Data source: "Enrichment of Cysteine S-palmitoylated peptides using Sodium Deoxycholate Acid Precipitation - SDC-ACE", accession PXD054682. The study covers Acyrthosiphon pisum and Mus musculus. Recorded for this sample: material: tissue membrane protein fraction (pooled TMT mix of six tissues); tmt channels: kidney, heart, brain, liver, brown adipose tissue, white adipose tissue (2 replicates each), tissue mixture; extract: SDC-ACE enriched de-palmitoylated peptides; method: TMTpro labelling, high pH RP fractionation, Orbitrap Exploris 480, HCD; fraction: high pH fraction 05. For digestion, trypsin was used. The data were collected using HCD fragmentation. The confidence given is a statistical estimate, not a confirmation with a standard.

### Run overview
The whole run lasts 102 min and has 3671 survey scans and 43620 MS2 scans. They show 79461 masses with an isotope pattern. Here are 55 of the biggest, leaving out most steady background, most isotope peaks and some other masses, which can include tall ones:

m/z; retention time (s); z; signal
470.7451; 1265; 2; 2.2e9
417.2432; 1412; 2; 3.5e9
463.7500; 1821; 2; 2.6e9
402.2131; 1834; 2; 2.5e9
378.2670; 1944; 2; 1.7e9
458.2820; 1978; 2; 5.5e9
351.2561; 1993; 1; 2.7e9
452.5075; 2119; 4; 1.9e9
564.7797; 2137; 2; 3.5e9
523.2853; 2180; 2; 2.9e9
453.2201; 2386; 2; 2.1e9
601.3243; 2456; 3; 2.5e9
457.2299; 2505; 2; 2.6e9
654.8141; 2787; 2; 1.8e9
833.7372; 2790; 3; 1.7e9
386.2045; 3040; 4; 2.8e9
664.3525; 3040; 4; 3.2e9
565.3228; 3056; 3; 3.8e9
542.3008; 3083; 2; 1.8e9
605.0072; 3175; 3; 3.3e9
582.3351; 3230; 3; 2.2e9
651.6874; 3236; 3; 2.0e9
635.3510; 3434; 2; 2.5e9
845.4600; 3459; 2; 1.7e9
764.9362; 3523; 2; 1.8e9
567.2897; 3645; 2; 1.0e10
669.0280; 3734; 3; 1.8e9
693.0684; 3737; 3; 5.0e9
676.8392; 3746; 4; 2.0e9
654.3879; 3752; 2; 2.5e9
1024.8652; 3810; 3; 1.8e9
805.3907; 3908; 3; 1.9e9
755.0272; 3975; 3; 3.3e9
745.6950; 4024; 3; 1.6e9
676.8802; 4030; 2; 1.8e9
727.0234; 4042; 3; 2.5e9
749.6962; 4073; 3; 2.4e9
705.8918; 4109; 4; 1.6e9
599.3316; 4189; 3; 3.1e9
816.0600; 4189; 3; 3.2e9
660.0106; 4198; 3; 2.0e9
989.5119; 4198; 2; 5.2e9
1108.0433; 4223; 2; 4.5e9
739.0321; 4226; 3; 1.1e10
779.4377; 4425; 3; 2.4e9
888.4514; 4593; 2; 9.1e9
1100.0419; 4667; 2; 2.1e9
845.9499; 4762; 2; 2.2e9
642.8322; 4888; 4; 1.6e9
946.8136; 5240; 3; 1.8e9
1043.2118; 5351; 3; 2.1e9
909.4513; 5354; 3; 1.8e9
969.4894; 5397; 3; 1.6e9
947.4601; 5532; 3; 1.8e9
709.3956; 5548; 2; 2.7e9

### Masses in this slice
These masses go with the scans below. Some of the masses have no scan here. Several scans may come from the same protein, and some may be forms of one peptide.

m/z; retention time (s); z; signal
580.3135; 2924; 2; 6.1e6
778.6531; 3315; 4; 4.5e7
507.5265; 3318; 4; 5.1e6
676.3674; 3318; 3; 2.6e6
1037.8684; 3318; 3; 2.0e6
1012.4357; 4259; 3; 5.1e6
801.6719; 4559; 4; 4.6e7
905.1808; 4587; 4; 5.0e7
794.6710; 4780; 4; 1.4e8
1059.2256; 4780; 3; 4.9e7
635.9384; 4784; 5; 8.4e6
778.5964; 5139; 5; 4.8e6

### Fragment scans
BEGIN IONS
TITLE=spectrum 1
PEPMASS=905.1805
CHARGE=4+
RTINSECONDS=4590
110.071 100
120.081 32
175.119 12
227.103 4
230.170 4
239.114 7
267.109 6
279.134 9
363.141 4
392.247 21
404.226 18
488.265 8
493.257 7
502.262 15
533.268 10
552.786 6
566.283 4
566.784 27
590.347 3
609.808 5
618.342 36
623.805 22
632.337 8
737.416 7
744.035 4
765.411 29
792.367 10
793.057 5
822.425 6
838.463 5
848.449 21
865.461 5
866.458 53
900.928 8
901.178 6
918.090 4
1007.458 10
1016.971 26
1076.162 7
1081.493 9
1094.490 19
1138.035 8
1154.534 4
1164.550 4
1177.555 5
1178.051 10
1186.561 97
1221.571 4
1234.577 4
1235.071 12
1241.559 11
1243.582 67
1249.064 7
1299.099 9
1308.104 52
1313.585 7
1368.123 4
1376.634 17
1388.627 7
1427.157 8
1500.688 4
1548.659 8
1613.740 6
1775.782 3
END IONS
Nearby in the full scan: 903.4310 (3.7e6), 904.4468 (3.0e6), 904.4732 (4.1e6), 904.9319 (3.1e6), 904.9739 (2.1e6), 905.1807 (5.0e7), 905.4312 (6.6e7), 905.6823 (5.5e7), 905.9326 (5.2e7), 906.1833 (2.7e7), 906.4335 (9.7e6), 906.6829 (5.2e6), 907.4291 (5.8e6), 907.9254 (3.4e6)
Best hit: (+304.21)-SPEFTHENPLETRNIC(+57.02)FFSTNC(+57.02)VEGTAR (0.99)
From: Sodium/potassium-transporting ATPase subunit alpha-2 (Atp1a2, Q6PIE5)
Annotation: imm(H) (110.071) | imm(F) (120.081) | y1 (175.119) | internal PE (227.103) | internal TH (239.114) | internal HE (267.109) | b1 (392.247) | y4 (404.226) | b6-H2O 2+ (493.257) | b6 2+ (502.262) | y5 (533.268) | b7 2+ (566.784) | a3 (590.347) | b3 (618.342) | b8 2+ (623.805) | y6 (632.337) | a4 (737.416) | b16 3+ (744.035) | b4 (765.411) | y7 (792.367) | b17 3+ (793.057) | a5 (838.463) | b5-H2O (848.449) | b5 (866.458) | p-NH3 4+ (900.928) | p-NH3 4+ isotope (901.178) | y23 3+ (918.090) | y9 (1007.458) | y17 2+ (1016.971) | y27 3+ (1076.162) | y18 2+ (1081.493) | y10 (1094.490) | y19 2+ (1138.035) | y20-H2O 2+ (1177.555) | y20-NH3 2+ (1178.051) | y20 2+ (1186.561) | y21-H2O 2+ (1234.577) | y21-NH3 2+ (1235.071) | y11 (1241.559) | y21 2+ (1243.582) | y22-H2O 2+ (1299.099) | y22 2+ (1308.104) | y23-NH3 2+ (1368.123) | y23 2+ (1376.634) | y12 (1388.627) | y24 2+ (1427.157) | y25 2+ (1500.688) | y13 (1548.659) | y27 2+ (1613.740) | y15 (1775.782)

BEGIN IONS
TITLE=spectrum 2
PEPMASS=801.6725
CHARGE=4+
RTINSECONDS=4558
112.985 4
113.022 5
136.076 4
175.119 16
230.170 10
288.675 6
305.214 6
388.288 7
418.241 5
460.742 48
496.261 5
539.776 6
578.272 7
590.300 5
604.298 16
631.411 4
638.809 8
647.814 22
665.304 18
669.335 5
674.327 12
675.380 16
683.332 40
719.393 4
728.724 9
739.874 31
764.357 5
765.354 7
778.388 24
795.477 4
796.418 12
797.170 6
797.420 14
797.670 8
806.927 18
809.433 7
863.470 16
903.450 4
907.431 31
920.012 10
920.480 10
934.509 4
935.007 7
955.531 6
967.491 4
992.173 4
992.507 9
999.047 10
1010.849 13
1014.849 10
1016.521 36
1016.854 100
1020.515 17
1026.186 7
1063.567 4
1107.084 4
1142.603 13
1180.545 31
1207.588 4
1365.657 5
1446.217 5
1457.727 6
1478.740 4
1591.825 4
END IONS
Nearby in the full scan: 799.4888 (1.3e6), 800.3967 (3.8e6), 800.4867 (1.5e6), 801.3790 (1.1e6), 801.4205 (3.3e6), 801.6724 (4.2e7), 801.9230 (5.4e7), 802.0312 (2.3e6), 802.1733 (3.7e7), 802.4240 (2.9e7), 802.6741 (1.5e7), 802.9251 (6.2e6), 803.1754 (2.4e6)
Best hit: (+304.21)-RDTAGDASESALLK(+304.21)C(+57.02)IELSC(+57.02)GSVR (0.99)
From: Sodium/potassium-transporting ATPase subunit alpha-2 (Atp1a2, Q6PIE5)
Annotation: y1 (175.119) | b2 2+ (288.675) | intact tag (305.214) | y4 (418.241) | b6 2+ (460.742) | b7 2+ (496.261) | b8 2+ (539.776) | y5 (578.272) | b9 2+ (604.298) | b10-H2O 2+ (638.809) | b10 2+ (647.814) | y6 (665.304) | b11-H2O 2+ (674.327) | b14 3+ (675.380) | b11 2+ (683.332) | b15 3+ (728.724) | b12 2+ (739.874) | y7 (778.388) | b13 2+ (796.418) | p-H2O 4+ (797.170) | p-NH3 4+ (797.420) | p-NH3 4+ isotope (797.670) | y11 2+ (806.927) | b17 3+ (809.433) | y12 2+ (863.470) | b6-NH3 (903.450) | y8 (907.431) | y13 2+ (920.012) | b6 (920.480) | y14 2+ (955.531) | y15 2+ (999.047) | y9 (1020.515) | y16 2+ (1063.567) | y17 2+ (1107.084) | y18 2+ (1142.603) | y10 (1180.545) | b9 (1207.588) | b11 (1365.657) | b12 (1478.740) | b13 (1591.825)

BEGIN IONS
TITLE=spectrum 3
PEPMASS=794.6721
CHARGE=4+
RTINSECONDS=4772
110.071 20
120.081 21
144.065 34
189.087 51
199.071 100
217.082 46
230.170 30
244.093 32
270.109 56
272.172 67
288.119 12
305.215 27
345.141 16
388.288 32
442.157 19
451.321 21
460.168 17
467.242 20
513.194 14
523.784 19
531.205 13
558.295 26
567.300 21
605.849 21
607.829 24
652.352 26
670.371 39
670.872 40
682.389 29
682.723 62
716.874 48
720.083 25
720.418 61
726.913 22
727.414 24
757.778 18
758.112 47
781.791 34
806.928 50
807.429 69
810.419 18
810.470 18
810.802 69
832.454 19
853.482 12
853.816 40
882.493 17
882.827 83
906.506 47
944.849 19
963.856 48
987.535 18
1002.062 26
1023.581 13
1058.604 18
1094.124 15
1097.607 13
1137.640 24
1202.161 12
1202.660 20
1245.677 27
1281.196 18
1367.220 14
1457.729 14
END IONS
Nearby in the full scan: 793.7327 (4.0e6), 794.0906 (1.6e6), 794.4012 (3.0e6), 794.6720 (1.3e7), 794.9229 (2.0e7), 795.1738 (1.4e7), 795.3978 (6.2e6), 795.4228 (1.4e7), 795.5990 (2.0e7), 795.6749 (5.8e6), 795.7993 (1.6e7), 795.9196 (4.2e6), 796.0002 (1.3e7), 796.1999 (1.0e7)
Best hit: DTAGDASESALLK(+304.21)C(+57.02)IELSC(+57.02)GSVRK(+304.21) (0.99)
From: Sodium/potassium-transporting ATPase subunit alpha-2 (Atp1a2, Q6PIE5)
Annotation: a2 (189.087) | b2-H2O (199.071) | b2 (217.082) | internal AGD (244.093) | b3-H2O (270.109) | b3 (288.119) | intact tag (305.215) | b4 (345.141) | b5-H2O (442.157) | y1 (451.321) | b5 (460.168) | b6-H2O (513.194) | b6 (531.205) | y8 2+ (605.849) | y9 2+ (670.371) | y9 2+ isotope (670.872) | y12 3+ (682.389) | y12 3+ isotope (682.723) | y13 3+ (720.083) | y13 3+ isotope (720.418) | y10 2+ (726.913) | y10 2+ isotope (727.414) | y14 3+ (757.778) | y14 3+ isotope (758.112) | y11 2+ (806.928) | y11 2+ isotope (807.429) | y16 3+ (810.470) | y17 3+ (853.482) | y18 3+ (882.493) | y7 (1097.607)

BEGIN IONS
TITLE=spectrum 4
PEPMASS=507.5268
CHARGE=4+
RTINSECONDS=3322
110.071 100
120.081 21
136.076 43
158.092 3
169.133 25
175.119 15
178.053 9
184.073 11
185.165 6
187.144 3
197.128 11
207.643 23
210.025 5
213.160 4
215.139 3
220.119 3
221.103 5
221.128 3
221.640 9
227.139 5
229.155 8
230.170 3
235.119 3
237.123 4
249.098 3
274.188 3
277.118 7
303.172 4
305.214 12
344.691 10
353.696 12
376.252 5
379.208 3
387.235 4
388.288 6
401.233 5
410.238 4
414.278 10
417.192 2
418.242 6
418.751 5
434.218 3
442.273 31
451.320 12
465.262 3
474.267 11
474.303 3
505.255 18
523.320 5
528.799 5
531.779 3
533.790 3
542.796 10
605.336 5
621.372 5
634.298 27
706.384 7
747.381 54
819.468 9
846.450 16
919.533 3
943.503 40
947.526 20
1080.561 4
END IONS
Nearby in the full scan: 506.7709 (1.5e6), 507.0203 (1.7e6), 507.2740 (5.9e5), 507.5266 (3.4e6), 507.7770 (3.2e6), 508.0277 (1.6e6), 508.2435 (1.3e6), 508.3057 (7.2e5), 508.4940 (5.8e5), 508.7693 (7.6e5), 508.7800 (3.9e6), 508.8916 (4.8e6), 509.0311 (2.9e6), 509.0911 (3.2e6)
Best hit: (+304.21)-HYTLQHPVIEAC(+57.02)VR (0.99)
From: 2'-5'-oligoadenylate synthase-like protein 1 (Oasl1, Q8VI94)
Annotation: imm(H) (110.071) | imm(Y) (136.076) | y1-NH3 (158.092) | internal PV-CO (169.133) | y1 (175.119) | internal VI-CO (185.165) | internal TL-CO (187.144) | internal PV (197.128) | internal VI (213.160) | internal TL (215.139) | b1 2+ (221.640) | internal HP (235.119) | y2 (274.188) | b2 2+ (303.172) | intact tag (305.214) | b3-H2O 2+ (344.691) | b3 2+ (353.696) | internal LQH (379.208) | b4-H2O 2+ (401.233) | b4 2+ (410.238) | a1 (414.278) | y3-NH3 (417.192) | y3 (434.218) | b1 (442.273) | b5 2+ (474.267) | y4 (505.255) | y9-H2O 2+ (531.779) | b6-H2O 2+ (533.790) | b6 2+ (542.796) | b2 (605.336) | y5 (634.298) | b3 (706.384) | y6 (747.381) | b4 (819.468) | y7 (846.450) | a5 (919.533) | y8 (943.503) | b5 (947.526) | y9 (1080.561)

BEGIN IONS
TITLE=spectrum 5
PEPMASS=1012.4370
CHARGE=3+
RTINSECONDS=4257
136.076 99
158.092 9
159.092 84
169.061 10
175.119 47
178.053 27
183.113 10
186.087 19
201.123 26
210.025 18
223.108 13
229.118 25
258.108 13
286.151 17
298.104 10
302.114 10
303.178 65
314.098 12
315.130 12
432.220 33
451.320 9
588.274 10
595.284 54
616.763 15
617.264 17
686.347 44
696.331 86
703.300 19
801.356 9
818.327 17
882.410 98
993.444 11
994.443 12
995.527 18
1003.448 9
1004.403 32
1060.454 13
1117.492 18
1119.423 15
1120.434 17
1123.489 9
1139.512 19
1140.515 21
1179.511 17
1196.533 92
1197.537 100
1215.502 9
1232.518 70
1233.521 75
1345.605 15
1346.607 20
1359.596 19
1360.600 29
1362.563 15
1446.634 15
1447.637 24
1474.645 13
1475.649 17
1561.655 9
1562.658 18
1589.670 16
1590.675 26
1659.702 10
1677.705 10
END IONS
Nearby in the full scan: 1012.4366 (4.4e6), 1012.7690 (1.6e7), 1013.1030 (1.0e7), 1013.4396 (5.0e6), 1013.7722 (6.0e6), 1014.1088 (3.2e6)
Best hit: LDWDDRTTNDLEDSYGQEWTYEQR (0.99)
From: Sodium/potassium-transporting ATPase subunit alpha-2 (Atp1a2, Q6PIE5)
Annotation: imm(Y) (136.076) | y1-NH3 (158.092) | imm(W) (159.092) | y1 (175.119) | internal GQ (186.087) | a2 (201.123) | b2 (229.118) | internal QE (258.108) | y2-NH3 (286.151) | internal DW (302.114) | y2 (303.178) | internal GQE (315.130) | y3 (432.220) | y4 (595.284) | b10 2+ (616.763) | b10 2+ isotope (617.264) | y5 (696.331) | b6 (801.356) | y6 (882.410) | y7-H2O (993.444) | y7-H2O isotope (994.443) | b8 (1003.448) | b9 (1117.492) | y8 (1139.512) | y8 isotope (1140.515) | y9-NH3 (1179.511) | y9 (1196.533) | y9 isotope (1197.537) | b10-NH3 (1215.502) | b10 (1232.518) | b10 isotope (1233.521) | b11 (1345.605) | b11 isotope (1346.607) | y10 (1359.596) | y10 isotope (1360.600) | y11 (1446.634) | y11 isotope (1447.637) | b12 (1474.645) | b12 isotope (1475.649) | y12 (1561.655) | b13 (1589.670) | b13 isotope (1590.675)

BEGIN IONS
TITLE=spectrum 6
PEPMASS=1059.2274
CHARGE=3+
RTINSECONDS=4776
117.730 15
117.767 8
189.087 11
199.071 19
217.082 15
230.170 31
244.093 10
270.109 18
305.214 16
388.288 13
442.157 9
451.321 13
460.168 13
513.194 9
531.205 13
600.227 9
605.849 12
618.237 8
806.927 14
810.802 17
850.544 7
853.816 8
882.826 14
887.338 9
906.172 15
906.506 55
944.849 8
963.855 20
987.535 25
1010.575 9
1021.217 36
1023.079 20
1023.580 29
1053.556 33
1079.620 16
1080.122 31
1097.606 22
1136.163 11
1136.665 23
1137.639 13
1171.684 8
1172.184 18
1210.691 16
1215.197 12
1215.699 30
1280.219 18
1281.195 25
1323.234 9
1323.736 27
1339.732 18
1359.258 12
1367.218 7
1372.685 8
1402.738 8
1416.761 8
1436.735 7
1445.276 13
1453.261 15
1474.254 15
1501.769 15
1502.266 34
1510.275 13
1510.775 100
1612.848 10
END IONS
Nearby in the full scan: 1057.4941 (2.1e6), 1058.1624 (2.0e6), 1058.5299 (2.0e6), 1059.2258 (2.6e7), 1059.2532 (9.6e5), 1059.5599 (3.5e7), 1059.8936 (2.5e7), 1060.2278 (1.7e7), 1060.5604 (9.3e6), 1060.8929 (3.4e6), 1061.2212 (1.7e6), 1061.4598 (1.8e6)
The same neutral mass as scan 3, at another charge and at about the same time. The peaks in common include scan 3's b2, b5, b6, y1, y7, y8 2+ and y11 2+.
Best hit: DTAGDASESALLK(+304.21)C(+57.02)IELSC(+57.02)GSVRK(+304.21) (0.99)
From: Sodium/potassium-transporting ATPase subunit alpha-2 (Atp1a2, Q6PIE5)
Annotation: a2 (189.087) | b2-H2O (199.071) | b2 (217.082) | internal AGD (244.093) | b3-H2O (270.109) | intact tag (305.214) | b5-H2O (442.157) | y1 (451.321) | b5 (460.168) | b6-H2O (513.194) | b6 (531.205) | b7-H2O (600.227) | y8 2+ (605.849) | b7 (618.237) | y11 2+ (806.927) | y5 (850.544) | b10-H2O (887.338) | y6 (1010.575) | y12 2+ (1023.079) | y12 2+ isotope (1023.580) | p-NH3 3+ (1053.556) | y13 2+ (1079.620) | y13 2+ isotope (1080.122) | y7 (1097.606) | y14 2+ (1136.163) | y14 2+ isotope (1136.665) | y15 2+ (1171.684) | y15 2+ isotope (1172.184) | y8 (1210.691) | y16 2+ (1215.197) | y16 2+ isotope (1215.699) | y18 2+ (1323.234) | y9 (1339.732) | y11 (1612.848)

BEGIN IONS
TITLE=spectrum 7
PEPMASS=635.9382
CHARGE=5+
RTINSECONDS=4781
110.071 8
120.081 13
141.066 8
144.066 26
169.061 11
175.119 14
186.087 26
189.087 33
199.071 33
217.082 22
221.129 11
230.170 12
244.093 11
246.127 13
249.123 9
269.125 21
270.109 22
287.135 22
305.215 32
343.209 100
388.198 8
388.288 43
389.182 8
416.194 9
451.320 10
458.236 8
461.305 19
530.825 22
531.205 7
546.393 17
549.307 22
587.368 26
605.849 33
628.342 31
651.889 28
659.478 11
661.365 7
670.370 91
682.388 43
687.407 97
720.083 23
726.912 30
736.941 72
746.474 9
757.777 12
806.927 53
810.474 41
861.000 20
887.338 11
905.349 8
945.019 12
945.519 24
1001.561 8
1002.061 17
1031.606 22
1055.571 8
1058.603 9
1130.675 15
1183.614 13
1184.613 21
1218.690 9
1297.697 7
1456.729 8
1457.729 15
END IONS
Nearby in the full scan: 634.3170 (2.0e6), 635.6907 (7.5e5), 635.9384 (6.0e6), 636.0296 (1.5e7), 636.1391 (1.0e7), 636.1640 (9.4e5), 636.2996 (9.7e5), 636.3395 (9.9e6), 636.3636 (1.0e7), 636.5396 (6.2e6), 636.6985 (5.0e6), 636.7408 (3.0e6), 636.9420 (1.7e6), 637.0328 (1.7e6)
The same neutral mass as scan 3, at another charge and at about the same time. Shared peaks include that scan's y8 2+, y9 2+, y10 2+, y11 2+, y12 3+, y13 3+, y14 3+ and y16 3+.
Best hit: DTAGDASESALLK(+304.21)C(+57.02)IELSC(+57.02)GSVRK(+304.21) (0.99)
From: Sodium/potassium-transporting ATPase subunit alpha-2 (Atp1a2, Q6PIE5)
Annotation: a2 (189.087) | b2-H2O (199.071) | b2 (217.082) | internal AGD (244.093) | b3-H2O (270.109) | intact tag (305.215) | internal SVR (343.209) | y1 (451.320) | b6 (531.205) | y7 2+ (549.307) | y8 2+ (605.849) | internal LLK(+304.21) (659.478) | y9-H2O 2+ (661.365) | y9 2+ (670.370) | y12 3+ (682.388) | y13 3+ (720.083) | y10 2+ (726.912) | y14 3+ (757.777) | y11 2+ (806.927) | y16 3+ (810.474) | b10-H2O (887.338) | b10 (905.349)

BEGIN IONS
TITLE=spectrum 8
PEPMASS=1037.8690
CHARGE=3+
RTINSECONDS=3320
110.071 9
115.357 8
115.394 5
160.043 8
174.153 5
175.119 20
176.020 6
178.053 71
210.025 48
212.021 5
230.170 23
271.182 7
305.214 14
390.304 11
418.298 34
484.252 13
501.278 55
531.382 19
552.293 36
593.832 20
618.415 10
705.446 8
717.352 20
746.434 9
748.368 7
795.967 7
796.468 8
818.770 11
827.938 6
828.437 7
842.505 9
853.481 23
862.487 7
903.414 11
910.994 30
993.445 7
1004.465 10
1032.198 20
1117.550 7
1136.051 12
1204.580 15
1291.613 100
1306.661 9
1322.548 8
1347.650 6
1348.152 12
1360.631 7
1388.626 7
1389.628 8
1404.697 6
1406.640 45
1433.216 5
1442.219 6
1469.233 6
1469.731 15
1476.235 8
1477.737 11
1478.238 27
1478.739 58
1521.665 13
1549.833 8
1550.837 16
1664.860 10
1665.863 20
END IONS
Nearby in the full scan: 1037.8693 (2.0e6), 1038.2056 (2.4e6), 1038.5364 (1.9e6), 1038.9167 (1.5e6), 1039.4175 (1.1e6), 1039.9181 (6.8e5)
Best hit: (+304.21)-IISSHGC(+57.02)K(+304.21)VDN(+0.98)SSLTGESEPQTR (0.99)
From: Sodium/potassium-transporting ATPase subunit alpha-2 (Atp1a2, Q6PIE5)
Annotation: imm(H) (110.071) | y1 (175.119) | intact tag (305.214) | a1 (390.304) | b1 (418.298) | y4-NH3 (484.252) | y4 (501.278) | b2 (531.382) | b3 (618.415) | b4 (705.446) | y6 (717.352) | b8 2+ (746.434) | b9 2+ (795.967) | b9 2+ isotope (796.468) | b5 (842.505) | b10 2+ (853.481) | y8 (903.414) | b11 2+ (910.994) | y9 (1004.465) | p-NH3 3+ (1032.198) | y10 (1117.550) | y11 (1204.580) | y12 (1291.613) | y22 2+ (1347.650) | y22 2+ isotope (1348.152) | y13-H2O (1388.626) | y13-H2O isotope (1389.628) | y13 (1406.640) | b22 2+ (1469.233) | b22 2+ isotope (1469.731) | y14 (1521.665)

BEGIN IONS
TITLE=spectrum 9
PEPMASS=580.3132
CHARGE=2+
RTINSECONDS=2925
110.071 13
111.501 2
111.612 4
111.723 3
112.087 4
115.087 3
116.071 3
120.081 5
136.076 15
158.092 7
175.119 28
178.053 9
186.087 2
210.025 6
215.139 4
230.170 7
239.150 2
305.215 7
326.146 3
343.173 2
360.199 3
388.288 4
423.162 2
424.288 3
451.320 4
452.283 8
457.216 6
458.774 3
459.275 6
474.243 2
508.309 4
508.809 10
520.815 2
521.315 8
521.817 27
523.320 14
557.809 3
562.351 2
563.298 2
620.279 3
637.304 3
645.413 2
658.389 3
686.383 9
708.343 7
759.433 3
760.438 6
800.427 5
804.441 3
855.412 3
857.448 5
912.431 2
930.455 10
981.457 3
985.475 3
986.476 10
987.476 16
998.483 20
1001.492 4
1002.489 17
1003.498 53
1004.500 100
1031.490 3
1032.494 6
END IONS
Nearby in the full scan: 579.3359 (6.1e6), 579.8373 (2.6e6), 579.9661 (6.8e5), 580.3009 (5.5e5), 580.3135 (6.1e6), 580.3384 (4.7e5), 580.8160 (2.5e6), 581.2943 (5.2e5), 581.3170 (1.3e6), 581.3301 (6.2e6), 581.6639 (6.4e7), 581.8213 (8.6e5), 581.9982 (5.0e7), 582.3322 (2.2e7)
Best hit: (+304.21)-FAYNGQR (0.99)
From: 7-methylguanosine phosphate-specific 5'-nucleotidase (Nt5c3b, Q3UFY7)
Annotation: imm(R-NH3) (112.087) | imm(F) (120.081) | imm(Y) (136.076) | y1-NH3 (158.092) | y1 (175.119) | intact tag (305.215) | y3-NH3 (343.173) | y3 (360.199) | a1 (424.288) | b1 (452.283) | y4-NH3 (457.216) | y4 (474.243) | b2 (523.320) | y5-NH3 (620.279) | y5 (637.304) | a3 (658.389) | b3 (686.383) | y6 (708.343) | b4 (800.427) | b5 (857.448)

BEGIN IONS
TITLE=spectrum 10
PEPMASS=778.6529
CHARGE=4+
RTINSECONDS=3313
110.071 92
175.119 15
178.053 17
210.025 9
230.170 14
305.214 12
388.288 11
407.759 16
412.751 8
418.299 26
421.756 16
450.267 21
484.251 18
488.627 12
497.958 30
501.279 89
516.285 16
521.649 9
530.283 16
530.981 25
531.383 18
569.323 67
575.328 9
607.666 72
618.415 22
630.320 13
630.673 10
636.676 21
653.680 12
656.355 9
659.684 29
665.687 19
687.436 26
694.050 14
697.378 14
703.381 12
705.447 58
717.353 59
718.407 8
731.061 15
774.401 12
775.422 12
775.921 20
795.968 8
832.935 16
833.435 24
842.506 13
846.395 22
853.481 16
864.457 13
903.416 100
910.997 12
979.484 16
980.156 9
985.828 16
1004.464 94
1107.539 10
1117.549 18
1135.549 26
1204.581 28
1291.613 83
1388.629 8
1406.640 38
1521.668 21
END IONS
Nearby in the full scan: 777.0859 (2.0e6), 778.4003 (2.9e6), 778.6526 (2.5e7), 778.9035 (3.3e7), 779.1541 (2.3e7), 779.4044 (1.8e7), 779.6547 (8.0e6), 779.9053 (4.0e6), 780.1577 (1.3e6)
The same neutral mass as scan 8, in a different charge state and at about the same time. The peaks in common include that scan's y6, y8, y9, y10, y11, y12, y13 and y14.
Best hit: (+304.21)-IISSHGC(+57.02)K(+304.21)VDN(+0.98)SSLTGESEPQTR (0.99)
From: Sodium/potassium-transporting ATPase subunit alpha-2 (Atp1a2, Q6PIE5)
Annotation: imm(H) (110.071) | y1 (175.119) | intact tag (305.214) | b5-H2O 2+ (412.751) | b1 (418.299) | b5 2+ (421.756) | b6 2+ (450.267) | y4-NH3 (484.251) | b8 3+ (497.958) | y4 (501.279) | b7 2+ (530.283) | b9 3+ (530.981) | b2 (531.383) | b10 3+ (569.323) | b11 3+ (607.666) | b3 (618.415) | y5 (630.320) | b12 3+ (636.676) | b13 3+ (665.687) | b4-H2O (687.436) | b14 3+ (703.381) | b4 (705.447) | y6 (717.353) | p-NH3 4+ (774.401) | b9 2+ (795.968) | b5 (842.506) | y7 (846.395) | b10 2+ (853.481) | y8 (903.416) | b11 2+ (910.997) | y9 (1004.464) | y10 (1117.549) | y18 2+ (1135.549) | y11 (1204.581) | y12 (1291.613) | y13-H2O (1388.629) | y13 (1406.640) | y14 (1521.668)

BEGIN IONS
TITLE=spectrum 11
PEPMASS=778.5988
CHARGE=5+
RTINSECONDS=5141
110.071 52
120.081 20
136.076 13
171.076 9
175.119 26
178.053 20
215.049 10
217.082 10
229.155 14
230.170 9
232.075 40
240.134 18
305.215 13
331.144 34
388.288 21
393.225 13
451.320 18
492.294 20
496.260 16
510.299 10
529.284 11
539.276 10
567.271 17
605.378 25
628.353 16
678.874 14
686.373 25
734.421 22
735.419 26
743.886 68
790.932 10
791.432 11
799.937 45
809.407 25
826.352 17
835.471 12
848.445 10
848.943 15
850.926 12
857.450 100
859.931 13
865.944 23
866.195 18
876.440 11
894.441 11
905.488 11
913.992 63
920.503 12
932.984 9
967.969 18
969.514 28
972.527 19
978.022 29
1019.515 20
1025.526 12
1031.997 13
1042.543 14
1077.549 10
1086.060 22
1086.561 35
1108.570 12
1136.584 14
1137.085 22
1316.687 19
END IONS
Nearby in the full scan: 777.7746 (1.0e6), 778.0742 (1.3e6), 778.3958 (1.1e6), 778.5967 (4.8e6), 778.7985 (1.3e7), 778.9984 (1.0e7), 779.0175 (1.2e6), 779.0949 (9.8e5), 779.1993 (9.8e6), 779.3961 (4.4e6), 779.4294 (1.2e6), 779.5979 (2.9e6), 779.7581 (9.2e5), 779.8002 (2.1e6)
Best hit: AC(+57.02)VVHGSDLK(+304.21)DMTSEQLDEILRDHTEIVFAR (0.99)
From: Sodium/potassium-transporting ATPase subunit alpha-2 (Atp1a2, Q6PIE5)
Annotation: imm(H) (110.071) | imm(F) (120.081) | y1 (175.119) | internal SE (217.082) | b2 (232.075) | intact tag (305.215) | b3 (331.144) | y3 (393.225) | y4 (492.294) | b11 3+ (496.260) | a5 (539.276) | b5 (567.271) | y5 (605.378) | y11 2+ (678.874) | b10 2+ (686.373) | y6 (734.421) | y12 2+ (735.419) | b11 2+ (743.886) | y13-H2O 2+ (790.932) | y13-H2O 2+ isotope (791.432) | y13 2+ (799.937) | b12 2+ (809.407) | b8 (826.352) | y7 (835.471) | y14-H2O 2+ (848.445) | y14-NH3 2+ (848.943) | b13-H2O 2+ (850.926) | y14 2+ (857.450) | b13 2+ (859.931) | b14-H2O 2+ (894.441) | y15 2+ (913.992) | b15 2+ (967.969) | y16-NH3 2+ (969.514) | y8 (972.527) | y16 2+ (978.022) | b16 2+ (1031.997) | y17 2+ (1042.543) | y18-NH3 2+ (1077.549) | y18 2+ (1086.060) | y18 2+ isotope (1086.561) | y19 2+ (1136.584) | y19 2+ isotope (1137.085)

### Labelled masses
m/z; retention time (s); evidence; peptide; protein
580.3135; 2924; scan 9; (+304.21)-FAYNGQR; Nt5c3b
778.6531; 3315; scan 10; (+304.21)-IISSHGC(+57.02)K(+304.21)VDN(+0.98)SSLTGESEPQTR; Atp1a2
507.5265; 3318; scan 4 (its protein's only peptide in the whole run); (+304.21)-HYTLQHPVIEAC(+57.02)VR; Oasl1 (rests on one peptide)
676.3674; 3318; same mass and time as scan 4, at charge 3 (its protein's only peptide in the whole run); (+304.21)-HYTLQHPVIEAC(+57.02)VR; Oasl1 (rests on one peptide)
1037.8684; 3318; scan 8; (+304.21)-IISSHGC(+57.02)K(+304.21)VDN(+0.98)SSLTGESEPQTR; Atp1a2
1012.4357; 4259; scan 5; LDWDDRTTNDLEDSYGQEWTYEQR; Atp1a2
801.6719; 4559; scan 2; (+304.21)-RDTAGDASESALLK(+304.21)C(+57.02)IELSC(+57.02)GSVR; Atp1a2
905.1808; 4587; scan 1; (+304.21)-SPEFTHENPLETRNIC(+57.02)FFSTNC(+57.02)VEGTAR; Atp1a2
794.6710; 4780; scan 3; DTAGDASESALLK(+304.21)C(+57.02)IELSC(+57.02)GSVRK(+304.21); Atp1a2
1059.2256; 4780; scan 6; DTAGDASESALLK(+304.21)C(+57.02)IELSC(+57.02)GSVRK(+304.21); Atp1a2
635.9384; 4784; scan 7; DTAGDASESALLK(+304.21)C(+57.02)IELSC(+57.02)GSVRK(+304.21); Atp1a2
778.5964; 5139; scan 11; AC(+57.02)VVHGSDLK(+304.21)DMTSEQLDEILRDHTEIVFAR; Atp1a2

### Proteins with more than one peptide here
- Scans 1, 2, 3, 5, 6, 7, 8, 10 and 11: 6 peptides of Sodium/potassium-transporting ATPase subunit alpha-2 (Atp1a2, Q6PIE5). These scans cover residues 203-253, 443-467, 659-689 and 885-908 of its 1020 residues.